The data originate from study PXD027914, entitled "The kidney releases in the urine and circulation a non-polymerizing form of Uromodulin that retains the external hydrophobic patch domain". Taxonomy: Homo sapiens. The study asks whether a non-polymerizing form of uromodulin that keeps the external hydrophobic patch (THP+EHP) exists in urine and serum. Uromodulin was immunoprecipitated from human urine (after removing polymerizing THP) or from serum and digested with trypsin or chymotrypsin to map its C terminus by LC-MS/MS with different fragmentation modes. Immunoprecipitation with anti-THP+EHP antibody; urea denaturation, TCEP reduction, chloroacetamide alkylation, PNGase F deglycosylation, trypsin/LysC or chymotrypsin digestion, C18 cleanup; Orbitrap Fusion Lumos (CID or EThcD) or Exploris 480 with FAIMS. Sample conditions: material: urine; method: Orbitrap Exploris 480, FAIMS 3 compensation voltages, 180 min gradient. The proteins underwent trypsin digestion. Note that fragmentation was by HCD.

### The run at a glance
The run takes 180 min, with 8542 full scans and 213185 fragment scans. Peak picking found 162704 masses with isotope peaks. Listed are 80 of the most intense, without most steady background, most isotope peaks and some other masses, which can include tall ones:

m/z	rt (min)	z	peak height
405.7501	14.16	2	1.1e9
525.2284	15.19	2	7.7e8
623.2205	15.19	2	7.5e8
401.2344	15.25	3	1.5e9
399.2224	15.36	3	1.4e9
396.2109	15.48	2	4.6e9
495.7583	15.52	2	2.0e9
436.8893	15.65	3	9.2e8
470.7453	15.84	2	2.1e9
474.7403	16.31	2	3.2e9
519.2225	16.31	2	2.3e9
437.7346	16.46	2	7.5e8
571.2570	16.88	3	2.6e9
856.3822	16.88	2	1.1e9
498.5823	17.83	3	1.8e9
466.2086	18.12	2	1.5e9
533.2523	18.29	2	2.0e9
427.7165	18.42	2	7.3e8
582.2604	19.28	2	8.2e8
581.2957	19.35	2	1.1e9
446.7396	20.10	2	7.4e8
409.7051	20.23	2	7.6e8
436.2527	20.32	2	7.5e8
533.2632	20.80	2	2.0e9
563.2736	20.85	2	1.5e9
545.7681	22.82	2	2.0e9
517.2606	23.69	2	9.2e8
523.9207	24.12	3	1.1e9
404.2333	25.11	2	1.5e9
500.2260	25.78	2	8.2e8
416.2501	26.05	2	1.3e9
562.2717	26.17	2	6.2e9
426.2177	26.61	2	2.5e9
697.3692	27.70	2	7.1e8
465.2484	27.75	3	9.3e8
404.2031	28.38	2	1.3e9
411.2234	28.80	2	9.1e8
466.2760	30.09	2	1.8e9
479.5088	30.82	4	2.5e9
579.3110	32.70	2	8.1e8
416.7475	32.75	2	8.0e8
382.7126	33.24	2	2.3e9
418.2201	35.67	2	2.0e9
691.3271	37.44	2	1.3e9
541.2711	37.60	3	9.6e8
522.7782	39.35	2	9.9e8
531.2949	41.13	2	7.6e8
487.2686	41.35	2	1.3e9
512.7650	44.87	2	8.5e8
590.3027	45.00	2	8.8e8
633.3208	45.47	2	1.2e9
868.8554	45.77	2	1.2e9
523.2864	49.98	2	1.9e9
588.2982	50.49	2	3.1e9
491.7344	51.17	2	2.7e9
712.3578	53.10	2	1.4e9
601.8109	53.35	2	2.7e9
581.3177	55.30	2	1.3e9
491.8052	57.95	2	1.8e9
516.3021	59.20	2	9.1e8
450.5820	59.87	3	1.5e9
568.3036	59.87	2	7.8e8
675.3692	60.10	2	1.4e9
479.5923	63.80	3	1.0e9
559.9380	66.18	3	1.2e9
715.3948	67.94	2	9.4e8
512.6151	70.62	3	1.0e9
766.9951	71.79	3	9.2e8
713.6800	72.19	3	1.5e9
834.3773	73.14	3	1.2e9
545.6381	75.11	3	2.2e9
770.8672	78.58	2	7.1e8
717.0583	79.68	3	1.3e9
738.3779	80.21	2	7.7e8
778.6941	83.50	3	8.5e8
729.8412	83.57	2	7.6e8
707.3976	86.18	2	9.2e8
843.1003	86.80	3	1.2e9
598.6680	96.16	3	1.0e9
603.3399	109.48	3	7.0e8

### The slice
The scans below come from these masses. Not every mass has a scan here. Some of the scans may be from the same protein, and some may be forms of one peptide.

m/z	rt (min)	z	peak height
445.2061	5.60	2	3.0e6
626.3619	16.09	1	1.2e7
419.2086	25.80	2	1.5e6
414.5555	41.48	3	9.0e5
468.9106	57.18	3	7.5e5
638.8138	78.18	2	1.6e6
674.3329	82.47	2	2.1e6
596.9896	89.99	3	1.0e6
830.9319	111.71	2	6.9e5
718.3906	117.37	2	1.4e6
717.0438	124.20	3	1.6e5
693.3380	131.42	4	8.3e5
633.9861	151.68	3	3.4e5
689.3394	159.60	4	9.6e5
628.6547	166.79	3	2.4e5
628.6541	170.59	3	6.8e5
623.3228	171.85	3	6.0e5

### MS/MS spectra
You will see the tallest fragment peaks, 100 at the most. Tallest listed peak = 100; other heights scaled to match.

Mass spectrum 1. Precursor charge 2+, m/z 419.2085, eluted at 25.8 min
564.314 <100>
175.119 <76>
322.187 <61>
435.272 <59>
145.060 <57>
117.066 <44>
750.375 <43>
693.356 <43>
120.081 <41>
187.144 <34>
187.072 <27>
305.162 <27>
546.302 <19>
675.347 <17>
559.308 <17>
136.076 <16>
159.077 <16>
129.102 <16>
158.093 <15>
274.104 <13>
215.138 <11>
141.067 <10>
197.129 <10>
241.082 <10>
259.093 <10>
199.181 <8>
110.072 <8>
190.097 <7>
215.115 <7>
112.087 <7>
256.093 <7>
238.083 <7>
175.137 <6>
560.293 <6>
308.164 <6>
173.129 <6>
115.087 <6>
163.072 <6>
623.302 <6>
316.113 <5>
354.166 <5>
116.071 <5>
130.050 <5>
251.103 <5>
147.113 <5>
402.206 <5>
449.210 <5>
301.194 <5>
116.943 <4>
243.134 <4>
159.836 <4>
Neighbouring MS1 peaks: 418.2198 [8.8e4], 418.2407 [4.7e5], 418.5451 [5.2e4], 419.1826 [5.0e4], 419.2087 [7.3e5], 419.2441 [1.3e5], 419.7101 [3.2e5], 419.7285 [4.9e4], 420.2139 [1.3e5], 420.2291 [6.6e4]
Peak labels: 112.087 immonium R-NH3, 117.066 a2, 120.081 immonium F, 145.060 b2, 158.093 y1-NH3, 159.077 int. GE-CO, 175.119 y1, 187.072 int. GE, 215.138 int. EI-CO, 241.082 int. EE-H2O, 243.134 int. EI, 256.093 b3-H2O, 259.093 int. EE, 274.104 b3, 305.162 y2-NH3, 316.113 int. GEE, 322.187 y2, 435.272 y3, 546.302 y4-H2O, 564.314 y4, 675.347 y5-H2O, 693.356 y5, 750.375 y6
Call: SGEEIFR, probability 99%

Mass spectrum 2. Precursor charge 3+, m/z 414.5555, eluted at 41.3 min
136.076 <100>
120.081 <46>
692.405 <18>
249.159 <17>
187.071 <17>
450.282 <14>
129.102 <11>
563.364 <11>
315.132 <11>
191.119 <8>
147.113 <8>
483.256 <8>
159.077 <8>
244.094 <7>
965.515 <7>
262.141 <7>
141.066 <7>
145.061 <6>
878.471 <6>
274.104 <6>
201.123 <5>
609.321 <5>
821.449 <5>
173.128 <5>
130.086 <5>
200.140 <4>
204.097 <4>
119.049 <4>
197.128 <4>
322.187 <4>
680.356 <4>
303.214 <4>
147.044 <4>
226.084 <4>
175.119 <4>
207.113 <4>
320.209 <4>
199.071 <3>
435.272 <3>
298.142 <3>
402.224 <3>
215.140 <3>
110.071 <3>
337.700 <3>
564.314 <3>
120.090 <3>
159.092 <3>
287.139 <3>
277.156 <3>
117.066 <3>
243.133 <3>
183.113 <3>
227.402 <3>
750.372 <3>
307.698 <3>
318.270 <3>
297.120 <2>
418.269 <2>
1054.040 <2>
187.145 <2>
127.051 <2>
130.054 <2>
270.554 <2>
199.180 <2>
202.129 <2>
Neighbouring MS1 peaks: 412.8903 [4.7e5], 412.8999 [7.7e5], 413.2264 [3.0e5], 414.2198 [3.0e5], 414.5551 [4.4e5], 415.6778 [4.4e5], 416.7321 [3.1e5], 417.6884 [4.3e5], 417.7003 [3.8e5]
Peak labels: 117.066 int. SG-CO, 120.081 immonium F, 127.051 int. SG-H2O, 129.102 y1-H2O, 130.086 y1-NH3, 136.076 immonium Y, 145.061 int. SG, 147.113 y1, 159.077 int. GE-CO, 173.128 int. LS-CO, 183.113 int. LS-H2O, 187.071 int. GE, 201.123 int. LS, 215.140 int. EI-CO, 243.133 int. EI, 249.159 a2, 274.104 int. SGE, 277.156 b2, 303.214 y2, 337.700 y5-H2O^2+, 402.224 y6-H2O^2+, 450.282 y3, 483.256 y8^2+, 563.364 y4, 692.405 y5, 821.449 y6, 878.471 y7, 965.515 y8
Call: YLSGEEIFRK, probability 99%

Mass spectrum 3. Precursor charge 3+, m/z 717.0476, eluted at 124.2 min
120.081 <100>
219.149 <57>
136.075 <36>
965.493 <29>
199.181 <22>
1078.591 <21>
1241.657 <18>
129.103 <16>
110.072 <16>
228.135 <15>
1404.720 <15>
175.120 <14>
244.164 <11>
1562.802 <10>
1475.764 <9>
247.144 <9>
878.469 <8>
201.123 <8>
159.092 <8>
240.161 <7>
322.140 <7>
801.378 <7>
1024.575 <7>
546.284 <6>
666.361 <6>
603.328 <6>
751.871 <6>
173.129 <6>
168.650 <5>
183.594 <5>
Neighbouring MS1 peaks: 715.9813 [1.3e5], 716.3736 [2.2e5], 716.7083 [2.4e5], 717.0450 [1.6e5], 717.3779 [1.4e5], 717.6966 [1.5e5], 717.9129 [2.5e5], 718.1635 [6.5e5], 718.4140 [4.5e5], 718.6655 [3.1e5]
Peak labels: 120.081 immonium F, 129.103 y1-H2O, 136.075 immonium Y, 173.129 int. LS-CO, 201.123 int. LS, 219.149 a2, 228.135 int. GGL, 247.144 b2, 322.140 int. SAY, 878.469 y7, 965.493 y8, 1078.591 y9, 1241.657 y10, 1404.720 y11, 1475.764 y12, 1562.802 y13
Call: FVGGLLSAYYLSGEEIFRK, probability 90%

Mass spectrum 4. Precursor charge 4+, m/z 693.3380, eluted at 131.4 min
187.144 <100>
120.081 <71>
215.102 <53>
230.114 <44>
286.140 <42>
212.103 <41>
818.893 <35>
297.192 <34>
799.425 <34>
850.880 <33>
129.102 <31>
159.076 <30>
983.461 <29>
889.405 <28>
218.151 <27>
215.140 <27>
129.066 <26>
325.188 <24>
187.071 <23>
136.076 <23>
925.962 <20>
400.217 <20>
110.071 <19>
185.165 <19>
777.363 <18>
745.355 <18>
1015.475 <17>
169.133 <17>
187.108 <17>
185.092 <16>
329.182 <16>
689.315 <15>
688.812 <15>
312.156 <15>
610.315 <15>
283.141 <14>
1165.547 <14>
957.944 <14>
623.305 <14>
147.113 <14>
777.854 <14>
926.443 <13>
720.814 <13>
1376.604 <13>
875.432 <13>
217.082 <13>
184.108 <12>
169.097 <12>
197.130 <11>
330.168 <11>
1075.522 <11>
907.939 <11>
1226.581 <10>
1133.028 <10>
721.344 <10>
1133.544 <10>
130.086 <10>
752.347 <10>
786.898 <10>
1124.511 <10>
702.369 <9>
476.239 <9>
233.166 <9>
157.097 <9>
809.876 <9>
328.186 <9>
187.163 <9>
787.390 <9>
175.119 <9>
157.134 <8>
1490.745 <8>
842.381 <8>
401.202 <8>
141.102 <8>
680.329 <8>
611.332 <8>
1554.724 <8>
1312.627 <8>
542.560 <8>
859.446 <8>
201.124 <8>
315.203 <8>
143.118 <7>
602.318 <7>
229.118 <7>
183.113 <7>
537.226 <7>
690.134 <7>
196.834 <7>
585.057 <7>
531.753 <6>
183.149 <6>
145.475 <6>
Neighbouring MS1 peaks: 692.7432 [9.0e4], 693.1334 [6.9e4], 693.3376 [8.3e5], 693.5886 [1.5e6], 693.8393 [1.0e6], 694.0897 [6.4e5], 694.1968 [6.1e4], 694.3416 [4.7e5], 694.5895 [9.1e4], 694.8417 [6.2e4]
Peak labels: 110.071 immonium H, 120.081 immonium F, 129.066 b2, 129.102 y1-H2O, 130.086 y1-NH3, 147.113 y1, 201.124 y2-NH3, 212.103 b3-H2O, 218.151 y2, 230.114 b3, 286.140 int. VDA, 312.156 y5^2+, 325.188 b4-H2O, 328.186 int. IVD, 329.182 y3-H2O, 330.168 y3-NH3, 401.202 int. ALDT, 476.239 y4, 610.315 b7-H2O, 623.305 y5, 688.812 y11-CH4SO^2+, 689.315 y11-CH4SO^2+ isotope, 720.814 y11^2+, 745.355 y12-CH4SO^2+, 752.347 y6, 777.363 y12^2+, 818.893 y13-CH4SO^2+, 842.381 y13-NH3^2+, 850.880 y13^2+, 889.405 y7, 957.944 y15^2+, 1015.475 y16^2+, 1312.627 b23^2+
Call: GATIVDALDTLFIM[Oxidation]EM[Oxidation]KHEFEEAK, probability 99%

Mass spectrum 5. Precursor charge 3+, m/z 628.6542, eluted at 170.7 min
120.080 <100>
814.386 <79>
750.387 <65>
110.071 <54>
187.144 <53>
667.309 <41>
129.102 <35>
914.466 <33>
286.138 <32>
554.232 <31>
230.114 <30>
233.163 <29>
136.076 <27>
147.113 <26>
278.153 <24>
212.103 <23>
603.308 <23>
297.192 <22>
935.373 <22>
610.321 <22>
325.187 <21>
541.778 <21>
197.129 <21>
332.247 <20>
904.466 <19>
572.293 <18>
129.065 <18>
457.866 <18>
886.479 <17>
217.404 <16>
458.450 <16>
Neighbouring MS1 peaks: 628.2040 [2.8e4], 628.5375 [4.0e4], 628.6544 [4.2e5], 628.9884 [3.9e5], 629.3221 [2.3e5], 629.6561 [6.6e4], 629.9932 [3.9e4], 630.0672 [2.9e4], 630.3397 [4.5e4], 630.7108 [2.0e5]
Relative to scan 4, this peptide measures about 886.38 Da lighter. Recurring here: scan 4's b2, b3 and y1.
Peak labels: 120.080 immonium F, 129.065 b2, 129.102 y1-H2O, 147.113 y1, 212.103 b3-H2O, 230.114 b3, 278.153 y2, 286.138 int. VDA, 325.187 b4-H2O, 554.232 y4, 610.321 b7-H2O, 667.309 y5, 750.387 y6-CH4SO, 814.386 y6
Call: GATIVDALDTLFIM[Oxidation]EMK, probability 90%

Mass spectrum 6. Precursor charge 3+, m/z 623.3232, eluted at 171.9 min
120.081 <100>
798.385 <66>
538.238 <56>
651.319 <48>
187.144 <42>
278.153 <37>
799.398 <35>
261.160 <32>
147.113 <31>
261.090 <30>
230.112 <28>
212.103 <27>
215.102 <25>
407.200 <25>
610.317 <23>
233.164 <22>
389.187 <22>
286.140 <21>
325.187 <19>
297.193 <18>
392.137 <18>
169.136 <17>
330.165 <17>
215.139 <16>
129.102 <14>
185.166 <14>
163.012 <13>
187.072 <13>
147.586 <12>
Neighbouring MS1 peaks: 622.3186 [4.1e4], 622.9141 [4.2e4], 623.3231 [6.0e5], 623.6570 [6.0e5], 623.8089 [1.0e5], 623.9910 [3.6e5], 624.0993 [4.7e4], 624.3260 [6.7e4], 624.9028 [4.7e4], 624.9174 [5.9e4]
Compared with scan 5, this peptide measures about 15.99 Da lighter. The peaks in common include that scan's b3, y1 and y2. Shifted by that mass: scan 5's y4 to 538.238, y5 to 651.319, y6 to 798.385.
Peak labels: 120.081 immonium F, 129.102 y1-H2O, 147.113 y1, 187.072 int. DA, 187.144 int. TI-CO, 212.103 b3-H2O, 215.102 int. VD, 215.139 int. TI, 230.112 b3, 233.164 int. LF-CO, 261.090 int. ME, 261.160 int. LF, 278.153 y2, 286.140 int. VDA, 325.187 b4-H2O, 330.165 int. LDT, 389.187 y3-H2O, 407.200 y3, 538.238 y4, 610.317 b7-H2O, 651.319 y5, 798.385 y6
Call: GATIVDALDTLFIMEMK, probability 90%

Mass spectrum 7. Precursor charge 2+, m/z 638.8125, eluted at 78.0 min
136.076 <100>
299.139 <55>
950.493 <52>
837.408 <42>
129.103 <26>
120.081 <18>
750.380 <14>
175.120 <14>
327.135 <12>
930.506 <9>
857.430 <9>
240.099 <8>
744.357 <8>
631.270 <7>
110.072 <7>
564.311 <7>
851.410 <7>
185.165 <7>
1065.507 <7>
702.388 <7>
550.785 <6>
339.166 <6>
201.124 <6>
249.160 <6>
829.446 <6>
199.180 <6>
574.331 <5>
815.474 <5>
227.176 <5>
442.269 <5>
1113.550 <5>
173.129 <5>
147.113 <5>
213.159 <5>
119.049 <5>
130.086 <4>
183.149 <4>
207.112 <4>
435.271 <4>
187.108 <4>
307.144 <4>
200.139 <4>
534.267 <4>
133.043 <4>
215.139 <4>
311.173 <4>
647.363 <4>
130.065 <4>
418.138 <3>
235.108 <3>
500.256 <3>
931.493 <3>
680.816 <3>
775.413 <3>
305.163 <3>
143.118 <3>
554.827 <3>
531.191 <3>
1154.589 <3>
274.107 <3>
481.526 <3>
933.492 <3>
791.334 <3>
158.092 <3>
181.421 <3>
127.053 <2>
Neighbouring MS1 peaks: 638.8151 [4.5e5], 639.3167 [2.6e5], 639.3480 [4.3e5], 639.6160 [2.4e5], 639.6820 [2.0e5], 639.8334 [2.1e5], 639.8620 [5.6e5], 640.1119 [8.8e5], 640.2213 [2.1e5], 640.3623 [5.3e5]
Relative to scan 1, the neutral mass is about 439.21 Da heavier. Shared peaks include scan 1's y1, y3, y4 and y6.
Peak labels: 120.081 immonium F, 136.076 immonium Y, 158.092 y1-NH3, 173.129 int. LS-CO, 175.120 y1, 201.124 int. LS, 299.139 a2, 305.163 y2-NH3, 327.135 b2, 435.271 y3, 564.311 y4, 750.380 y6, 837.408 y7, 950.493 y8, 1113.550 y9
Call: YYLSGEEIFR, probability 99%

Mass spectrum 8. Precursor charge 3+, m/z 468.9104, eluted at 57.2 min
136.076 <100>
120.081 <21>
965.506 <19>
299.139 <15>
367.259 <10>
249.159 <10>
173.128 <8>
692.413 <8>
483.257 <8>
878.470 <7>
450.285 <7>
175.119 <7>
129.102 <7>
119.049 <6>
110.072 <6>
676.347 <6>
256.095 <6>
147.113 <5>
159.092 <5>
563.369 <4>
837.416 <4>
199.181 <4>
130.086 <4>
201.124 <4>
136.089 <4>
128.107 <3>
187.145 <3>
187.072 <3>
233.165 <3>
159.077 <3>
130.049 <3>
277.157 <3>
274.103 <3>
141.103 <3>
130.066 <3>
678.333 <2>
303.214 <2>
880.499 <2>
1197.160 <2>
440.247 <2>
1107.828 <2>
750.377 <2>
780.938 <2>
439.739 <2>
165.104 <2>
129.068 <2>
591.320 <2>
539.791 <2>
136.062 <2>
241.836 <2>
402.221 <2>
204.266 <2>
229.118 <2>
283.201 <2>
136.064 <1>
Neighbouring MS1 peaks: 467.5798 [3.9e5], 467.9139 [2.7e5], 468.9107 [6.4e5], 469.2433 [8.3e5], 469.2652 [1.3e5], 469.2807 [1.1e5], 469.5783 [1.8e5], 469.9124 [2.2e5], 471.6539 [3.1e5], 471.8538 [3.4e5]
Against scan 7, this peptide measures about 128.10 Da heavier. Moved by the same mass: scan 7's y1 to 303.214 (y2 here), y3 to 563.369 (y4 here), y4 to 692.413 (y5 here), y6 to 878.470 (y7 here), y7 to 965.506 (y8 here).
Peak labels: 120.081 immonium F, 129.102 y1-H2O, 130.086 y1-NH3, 136.076 immonium Y, 147.113 y1, 159.077 int. GE-CO, 173.128 int. LS-CO, 187.072 int. GE, 201.124 int. LS, 249.159 int. YL-CO, 256.095 int. SGE-H2O, 274.103 int. SGE, 277.157 int. YL, 299.139 a2, 303.214 y2, 402.221 y6-H2O^2+, 439.739 y7^2+, 450.285 y3, 483.257 y8^2+, 539.791 y9^2+, 563.369 y4, 692.413 y5, 878.470 y7, 965.506 y8
Call: YYLSGEEIFRK, probability 99%

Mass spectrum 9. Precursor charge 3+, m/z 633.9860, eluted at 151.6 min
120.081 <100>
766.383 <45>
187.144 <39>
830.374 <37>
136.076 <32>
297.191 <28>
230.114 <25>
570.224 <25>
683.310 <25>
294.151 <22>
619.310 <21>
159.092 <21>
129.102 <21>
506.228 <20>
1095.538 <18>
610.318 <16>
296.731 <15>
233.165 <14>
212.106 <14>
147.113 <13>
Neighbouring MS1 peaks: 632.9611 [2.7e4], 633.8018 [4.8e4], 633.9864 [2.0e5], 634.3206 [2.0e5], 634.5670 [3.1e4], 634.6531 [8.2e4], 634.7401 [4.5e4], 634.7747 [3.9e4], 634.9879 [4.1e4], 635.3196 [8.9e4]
Against scan 5, the neutral mass is about 16.00 Da heavier. Shared peaks include scan 5's b3 and y1. Shifted by that mass: scan 5's y2 to 294.151, y4 to 570.224, y5 to 683.310, y6 to 830.374.
Peak labels: 120.081 immonium F, 129.102 y1-H2O, 147.113 y1, 212.106 b3-H2O, 230.114 b3, 294.151 y2, 506.228 y4-CH4SO, 570.224 y4, 610.318 b7-H2O, 619.310 y5-CH4SO, 683.310 y5, 766.383 y6-CH4SO, 830.374 y6, 1095.538 y9-CH4SO
Call: GATIVDALDTLFIM[Oxidation]EM[Oxidation]K, probability 90%

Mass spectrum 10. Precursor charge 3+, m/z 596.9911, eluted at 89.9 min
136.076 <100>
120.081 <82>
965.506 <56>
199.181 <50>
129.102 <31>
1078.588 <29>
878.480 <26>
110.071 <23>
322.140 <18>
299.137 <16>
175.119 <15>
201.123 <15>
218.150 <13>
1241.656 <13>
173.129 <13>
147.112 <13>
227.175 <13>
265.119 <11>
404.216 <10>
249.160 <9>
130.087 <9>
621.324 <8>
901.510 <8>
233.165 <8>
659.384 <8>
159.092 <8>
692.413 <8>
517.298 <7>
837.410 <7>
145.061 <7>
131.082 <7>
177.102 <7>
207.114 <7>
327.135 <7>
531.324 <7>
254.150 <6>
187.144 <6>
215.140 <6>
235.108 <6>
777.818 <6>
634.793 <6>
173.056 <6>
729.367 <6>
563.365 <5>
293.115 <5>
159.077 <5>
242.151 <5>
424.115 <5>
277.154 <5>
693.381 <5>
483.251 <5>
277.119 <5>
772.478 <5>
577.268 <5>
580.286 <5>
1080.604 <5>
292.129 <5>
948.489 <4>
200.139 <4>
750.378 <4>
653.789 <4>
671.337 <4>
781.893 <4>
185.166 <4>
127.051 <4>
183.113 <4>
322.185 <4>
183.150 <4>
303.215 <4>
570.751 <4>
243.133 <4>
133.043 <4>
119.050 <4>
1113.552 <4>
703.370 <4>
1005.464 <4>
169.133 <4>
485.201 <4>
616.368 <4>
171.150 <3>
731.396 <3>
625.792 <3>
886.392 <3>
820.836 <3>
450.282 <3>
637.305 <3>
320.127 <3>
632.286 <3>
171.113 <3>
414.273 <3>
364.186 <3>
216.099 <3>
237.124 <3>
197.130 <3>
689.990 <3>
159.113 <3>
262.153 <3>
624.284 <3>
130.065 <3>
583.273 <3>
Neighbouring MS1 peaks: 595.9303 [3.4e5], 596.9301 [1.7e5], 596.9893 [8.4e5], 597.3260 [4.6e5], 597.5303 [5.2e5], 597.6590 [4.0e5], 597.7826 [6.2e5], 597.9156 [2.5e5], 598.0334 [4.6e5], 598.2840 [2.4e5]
Against scan 3, the neutral mass is about 360.17 Da lighter. Recurring here: scan 3's y7, y8, y9 and y10.
Peak labels: 120.081 immonium F, 127.051 int. SG-H2O, 129.102 y1-H2O, 130.087 y1-NH3, 131.082 int. SA-CO, 136.076 immonium Y, 145.061 int. SG, 147.112 y1, 159.077 int. SA, 173.129 int. LS-CO, 183.113 int. LS-H2O, 199.181 a2, 201.123 int. LS, 207.114 int. AY-CO, 215.140 int. EI-CO, 227.175 b2, 235.108 int. AY, 243.133 int. EI, 249.160 int. YL-CO, 277.154 int. YL, 299.137 int. YY-CO, 303.215 y2, 322.140 int. SAY, 327.135 int. YY, 364.186 int. YLS, 450.282 y3, 483.251 y8^2+, 485.201 int. SAYY, 563.365 y4, 621.324 y10^2+, 692.413 y5, 729.367 y12-H2O^2+, 781.893 y13^2+, 878.480 y7, 948.489 y8-NH3, 965.506 y8, 1078.588 y9, 1241.656 y10
Call: LLSAYYLSGEEIFRK, probability 99%

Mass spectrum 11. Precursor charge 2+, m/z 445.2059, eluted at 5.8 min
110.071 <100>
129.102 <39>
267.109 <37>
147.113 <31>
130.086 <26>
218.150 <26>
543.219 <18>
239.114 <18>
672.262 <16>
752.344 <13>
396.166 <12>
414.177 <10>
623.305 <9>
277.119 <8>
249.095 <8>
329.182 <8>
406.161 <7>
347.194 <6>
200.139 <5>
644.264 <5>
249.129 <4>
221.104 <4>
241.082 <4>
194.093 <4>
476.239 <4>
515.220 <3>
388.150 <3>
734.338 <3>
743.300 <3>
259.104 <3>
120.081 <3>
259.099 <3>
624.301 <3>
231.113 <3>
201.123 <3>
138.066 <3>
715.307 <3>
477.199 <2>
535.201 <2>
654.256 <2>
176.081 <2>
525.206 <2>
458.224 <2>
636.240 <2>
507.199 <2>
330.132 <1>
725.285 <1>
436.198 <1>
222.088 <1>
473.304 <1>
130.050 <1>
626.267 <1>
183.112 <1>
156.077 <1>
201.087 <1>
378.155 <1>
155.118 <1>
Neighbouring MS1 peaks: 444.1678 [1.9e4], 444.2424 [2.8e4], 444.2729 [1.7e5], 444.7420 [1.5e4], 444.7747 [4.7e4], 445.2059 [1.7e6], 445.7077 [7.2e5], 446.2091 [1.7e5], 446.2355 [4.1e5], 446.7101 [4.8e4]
Relative to scan 4, the neutral mass is about 1880.93 Da lighter. Recurring here: scan 4's y1, y2, y4, y5 and y6.
Peak labels: 110.071 immonium H, 120.081 immonium F, 129.102 y1-H2O, 130.086 y1-NH3, 147.113 y1, 200.139 y2-H2O, 201.087 int. EA, 201.123 y2-NH3, 218.150 y2, 239.114 a2, 249.095 b2-H2O, 267.109 b2, 277.119 int. EF, 329.182 y3-H2O, 330.132 int. EEA, 347.194 y3, 388.150 int. EFE-H2O, 396.166 b3-H2O, 406.161 int. EFE, 414.177 b3, 436.198 precursor-H2O^2+, 458.224 y4-H2O, 476.239 y4, 477.199 int. FEEA, 525.206 b4-H2O, 535.201 int. EFEE, 543.219 b4, 623.305 y5, 644.264 a5, 654.256 b5-H2O, 672.262 b5, 715.307 a6, 725.285 b6-H2O, 734.338 y6-H2O, 743.300 b6, 752.344 y6
Call: HEFEEAK, probability 99%

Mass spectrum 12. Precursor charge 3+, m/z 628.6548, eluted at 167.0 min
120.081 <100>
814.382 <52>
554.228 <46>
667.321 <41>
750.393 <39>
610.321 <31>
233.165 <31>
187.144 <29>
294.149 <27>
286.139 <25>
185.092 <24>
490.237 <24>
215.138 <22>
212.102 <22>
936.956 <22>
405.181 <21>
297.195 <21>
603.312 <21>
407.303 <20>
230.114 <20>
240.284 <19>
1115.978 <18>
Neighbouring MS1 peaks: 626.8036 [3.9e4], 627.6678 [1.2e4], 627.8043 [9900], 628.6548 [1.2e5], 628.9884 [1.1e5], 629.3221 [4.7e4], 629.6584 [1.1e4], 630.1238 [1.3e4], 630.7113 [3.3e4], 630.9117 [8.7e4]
The same precursor as scan 5, but 4 min earlier. A modification may sit on another residue here, which would move the fragments between the two sites. Recurring here: that scan's b3, y4, y5 and y6.
Peak labels: 120.081 immonium F, 187.144 int. TI-CO, 212.102 y3^2+, 215.138 int. TI, 230.114 b3, 286.139 int. VDA, 294.149 y2, 405.181 y3-H2O, 490.237 y4-CH4SO, 554.228 y4, 610.321 b7-H2O, 667.321 y5, 814.382 y6
Call: GATIVDALDTLFIMEM[Oxidation]K, probability 85% or GATIVDALDTLFIM[Oxidation]EMK, probability 5%
The peaks do not settle the modification site.

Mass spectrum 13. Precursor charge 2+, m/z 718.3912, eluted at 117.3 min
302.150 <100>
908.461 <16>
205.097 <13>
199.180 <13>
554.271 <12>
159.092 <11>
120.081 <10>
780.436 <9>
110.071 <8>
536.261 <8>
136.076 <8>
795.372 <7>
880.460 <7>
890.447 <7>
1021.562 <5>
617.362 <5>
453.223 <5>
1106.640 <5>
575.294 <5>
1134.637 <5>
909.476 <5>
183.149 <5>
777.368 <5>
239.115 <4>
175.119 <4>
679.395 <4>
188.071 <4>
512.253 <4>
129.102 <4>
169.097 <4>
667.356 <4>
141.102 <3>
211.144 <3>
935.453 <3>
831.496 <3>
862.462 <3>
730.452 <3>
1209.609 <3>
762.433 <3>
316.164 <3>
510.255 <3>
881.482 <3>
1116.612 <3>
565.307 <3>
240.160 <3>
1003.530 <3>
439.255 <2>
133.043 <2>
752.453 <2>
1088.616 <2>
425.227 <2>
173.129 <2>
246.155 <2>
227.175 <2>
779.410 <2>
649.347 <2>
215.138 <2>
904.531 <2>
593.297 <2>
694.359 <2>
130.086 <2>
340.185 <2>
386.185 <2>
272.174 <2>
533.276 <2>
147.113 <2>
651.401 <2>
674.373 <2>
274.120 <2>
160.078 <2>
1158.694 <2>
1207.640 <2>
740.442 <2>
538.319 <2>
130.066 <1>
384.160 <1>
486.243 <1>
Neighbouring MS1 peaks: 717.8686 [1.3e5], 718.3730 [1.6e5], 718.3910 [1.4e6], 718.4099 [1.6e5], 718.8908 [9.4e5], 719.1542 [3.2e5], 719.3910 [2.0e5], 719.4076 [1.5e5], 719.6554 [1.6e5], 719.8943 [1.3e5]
Peak labels: 110.071 immonium H, 120.081 immonium F, 141.102 int. PA-CO, 159.092 immonium W, 169.097 int. PA, 183.149 int. LP-CO, 199.180 a2, 205.097 y1, 211.144 int. LP, 227.175 b2, 239.115 int. HT, 302.150 y2, 316.164 int. PAF, 386.185 int. FHT, 439.255 b8^2+, 453.223 int. PAFH, 512.253 y9-H2O^2+, 554.271 int. PAFHT, 651.401 a6, 679.395 b6, 752.453 a7, 762.433 b7-H2O, 780.436 b7, 1003.530 b10-H2O, 1021.562 b10, 1106.640 a11, 1116.612 b11-H2O, 1134.637 b11, 1209.609 y11
Call: LLPAFHTPSGIPW, probability 99%

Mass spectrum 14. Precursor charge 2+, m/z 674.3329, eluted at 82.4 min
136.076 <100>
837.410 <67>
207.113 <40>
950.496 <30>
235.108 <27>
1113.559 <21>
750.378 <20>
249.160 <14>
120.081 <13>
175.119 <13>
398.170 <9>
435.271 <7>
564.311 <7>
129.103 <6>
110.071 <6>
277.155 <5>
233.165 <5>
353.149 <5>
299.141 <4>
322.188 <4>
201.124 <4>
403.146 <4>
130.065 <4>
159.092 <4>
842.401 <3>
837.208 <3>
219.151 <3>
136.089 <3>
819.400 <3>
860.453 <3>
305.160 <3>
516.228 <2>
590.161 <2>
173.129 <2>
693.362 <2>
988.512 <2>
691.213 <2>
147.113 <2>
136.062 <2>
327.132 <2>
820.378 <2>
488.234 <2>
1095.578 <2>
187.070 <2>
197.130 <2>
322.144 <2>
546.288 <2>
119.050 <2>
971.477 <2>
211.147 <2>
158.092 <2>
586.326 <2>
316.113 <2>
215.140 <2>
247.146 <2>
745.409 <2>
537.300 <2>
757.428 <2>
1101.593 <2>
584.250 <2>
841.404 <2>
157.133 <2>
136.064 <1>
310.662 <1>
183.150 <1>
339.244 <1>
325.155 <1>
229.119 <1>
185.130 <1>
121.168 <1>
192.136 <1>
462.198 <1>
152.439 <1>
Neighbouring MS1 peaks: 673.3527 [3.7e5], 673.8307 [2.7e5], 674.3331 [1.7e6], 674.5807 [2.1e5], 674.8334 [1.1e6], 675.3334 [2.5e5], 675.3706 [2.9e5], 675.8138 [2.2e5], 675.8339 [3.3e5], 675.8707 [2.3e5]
Compared with scan 7, this peptide measures about 71.04 Da heavier. Recurring here: that scan's y1, y3, y4, y6, y7, y8 and y9. Shifted by that mass: scan 7's b2 to 398.170 (b3 here).
Peak labels: 120.081 immonium F, 136.076 immonium Y, 158.092 y1-NH3, 173.129 int. LS-CO, 175.119 y1, 187.070 int. GE, 201.124 int. LS, 207.113 a2, 235.108 b2, 249.160 int. YL-CO, 277.155 int. YL, 299.141 int. YY-CO, 305.160 y2-NH3, 316.113 int. GEE, 322.188 y2, 327.132 int. YY, 398.170 b3, 403.146 int. SGEE, 435.271 y3, 564.311 y4, 693.362 y5, 750.378 y6, 819.400 y7-H2O, 820.378 y7-NH3, 837.410 y7, 950.496 y8, 1113.559 y9
Call: AYYLSGEEIFR, probability 99%

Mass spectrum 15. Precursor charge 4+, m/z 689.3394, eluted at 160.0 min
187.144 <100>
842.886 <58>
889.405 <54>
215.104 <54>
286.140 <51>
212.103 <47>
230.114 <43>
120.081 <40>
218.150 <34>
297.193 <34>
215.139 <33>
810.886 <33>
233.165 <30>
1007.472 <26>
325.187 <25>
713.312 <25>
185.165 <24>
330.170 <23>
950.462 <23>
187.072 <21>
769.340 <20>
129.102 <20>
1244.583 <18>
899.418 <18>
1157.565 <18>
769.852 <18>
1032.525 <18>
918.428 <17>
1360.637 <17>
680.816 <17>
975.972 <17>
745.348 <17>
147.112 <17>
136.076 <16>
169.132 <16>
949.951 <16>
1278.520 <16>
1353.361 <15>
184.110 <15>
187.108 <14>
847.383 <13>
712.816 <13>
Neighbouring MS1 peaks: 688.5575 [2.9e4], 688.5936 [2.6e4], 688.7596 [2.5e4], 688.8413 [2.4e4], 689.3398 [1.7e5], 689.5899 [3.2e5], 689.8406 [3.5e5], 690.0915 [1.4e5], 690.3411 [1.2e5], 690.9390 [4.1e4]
Against scan 4, this peptide measures about 15.99 Da lighter. Shared peaks include that scan's b3, y1, y2 and y7. Moved by the same mass, divided by the ion's charge: scan 4's y11^2+ to 712.816, y13^2+ to 842.886, y15^2+ to 949.951, y16^2+ to 1007.472.
Peak labels: 120.081 immonium F, 129.102 y1-H2O, 147.112 y1, 212.103 b3-H2O, 218.150 y2, 230.114 b3, 286.140 int. VDA, 325.187 b4-H2O, 330.170 y3-NH3, 680.816 y11-CH4SO^2+, 712.816 y11^2+, 769.340 y12^2+, 810.886 y13-CH4SO^2+, 842.886 y13^2+, 889.405 y7, 899.418 y14^2+, 949.951 y15^2+, 1007.472 y16^2+
Call: GATIVDALDTLFIM[Oxidation]EMKHEFEEAK, probability 55% or GATIVDALDTLFIMEM[Oxidation]KHEFEEAK, probability 35%
The peaks do not settle the modification site.

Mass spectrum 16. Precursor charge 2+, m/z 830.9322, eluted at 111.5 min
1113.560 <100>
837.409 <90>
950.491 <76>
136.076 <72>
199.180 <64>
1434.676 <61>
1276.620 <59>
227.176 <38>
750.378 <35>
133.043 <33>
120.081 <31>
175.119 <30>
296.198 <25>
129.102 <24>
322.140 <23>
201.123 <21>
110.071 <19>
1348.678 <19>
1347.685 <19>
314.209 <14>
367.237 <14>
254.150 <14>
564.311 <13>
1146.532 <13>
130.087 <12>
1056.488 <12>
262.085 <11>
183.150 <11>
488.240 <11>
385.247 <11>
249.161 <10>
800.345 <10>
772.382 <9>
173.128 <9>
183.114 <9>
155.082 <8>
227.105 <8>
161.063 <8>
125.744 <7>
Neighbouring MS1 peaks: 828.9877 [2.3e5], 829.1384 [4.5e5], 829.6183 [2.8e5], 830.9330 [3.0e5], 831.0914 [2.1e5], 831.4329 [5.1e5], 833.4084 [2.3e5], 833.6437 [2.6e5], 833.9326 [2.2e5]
Compared with scan 10, this peptide measures about 128.10 Da lighter. Recurring here: scan 10's b2. Moved by the same mass: that scan's y2 to 175.119 (y1 here), y5 to 564.311 (y4 here), y7 to 750.378 (y6 here), y8 to 837.409 (y7 here), y9 to 950.491 (y8 here).
Peak labels: 120.081 immonium F, 136.076 immonium Y, 173.128 int. LS-CO, 175.119 y1, 183.114 int. LS-H2O, 199.180 a2, 201.123 int. LS, 227.176 b2, 296.198 b3-H2O, 314.209 b3, 322.140 int. SAY, 367.237 b4-H2O, 385.247 b4, 564.311 y4, 750.378 y6, 837.409 y7, 950.491 y8, 1113.560 y9, 1276.620 y10, 1434.676 y12
Call: LLSAYYLSGEEIFR, probability 99%

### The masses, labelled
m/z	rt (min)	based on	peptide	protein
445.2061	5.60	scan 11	HEFEEAK	MAN1A1
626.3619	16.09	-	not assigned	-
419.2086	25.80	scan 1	SGEEIFR	MAN1A1
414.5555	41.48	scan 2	YLSGEEIFRK	MAN1A1
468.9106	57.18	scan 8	YYLSGEEIFRK	MAN1A1
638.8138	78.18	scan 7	YYLSGEEIFR	MAN1A1
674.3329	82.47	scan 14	AYYLSGEEIFR	MAN1A1
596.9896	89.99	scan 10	LLSAYYLSGEEIFRK	MAN1A1
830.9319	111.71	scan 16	LLSAYYLSGEEIFR	MAN1A1
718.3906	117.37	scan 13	LLPAFHTPSGIPW	MAN1A1
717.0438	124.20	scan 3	FVGGLLSAYYLSGEEIFRK	MAN1A1
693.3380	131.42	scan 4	GATIVDALDTLFIM[Oxidation]EM[Oxidation]KHEFEEAK	MAN1A1
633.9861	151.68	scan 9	GATIVDALDTLFIM[Oxidation]EM[Oxidation]K	MAN1A1
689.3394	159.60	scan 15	GATIVDALDTLFIM[Oxidation]EMKHEFEEAK (site uncertain)	MAN1A1
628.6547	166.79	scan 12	GATIVDALDTLFIMEM[Oxidation]K (site uncertain)	MAN1A1
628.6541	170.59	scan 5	GATIVDALDTLFIM[Oxidation]EMK	MAN1A1
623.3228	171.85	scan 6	GATIVDALDTLFIMEMK	MAN1A1

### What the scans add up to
- Scans 1, 2, 3, 4, 5, 6, 7, 8, 9, 10, 11, 12, 13, 14, 15 and 16: 12 peptides of Mannosyl-oligosaccharide 1,2-alpha-mannosidase IA (MAN1A1, P33908). These scans cover residues 238-261, 285-303 and 312-324 of its 653 residues.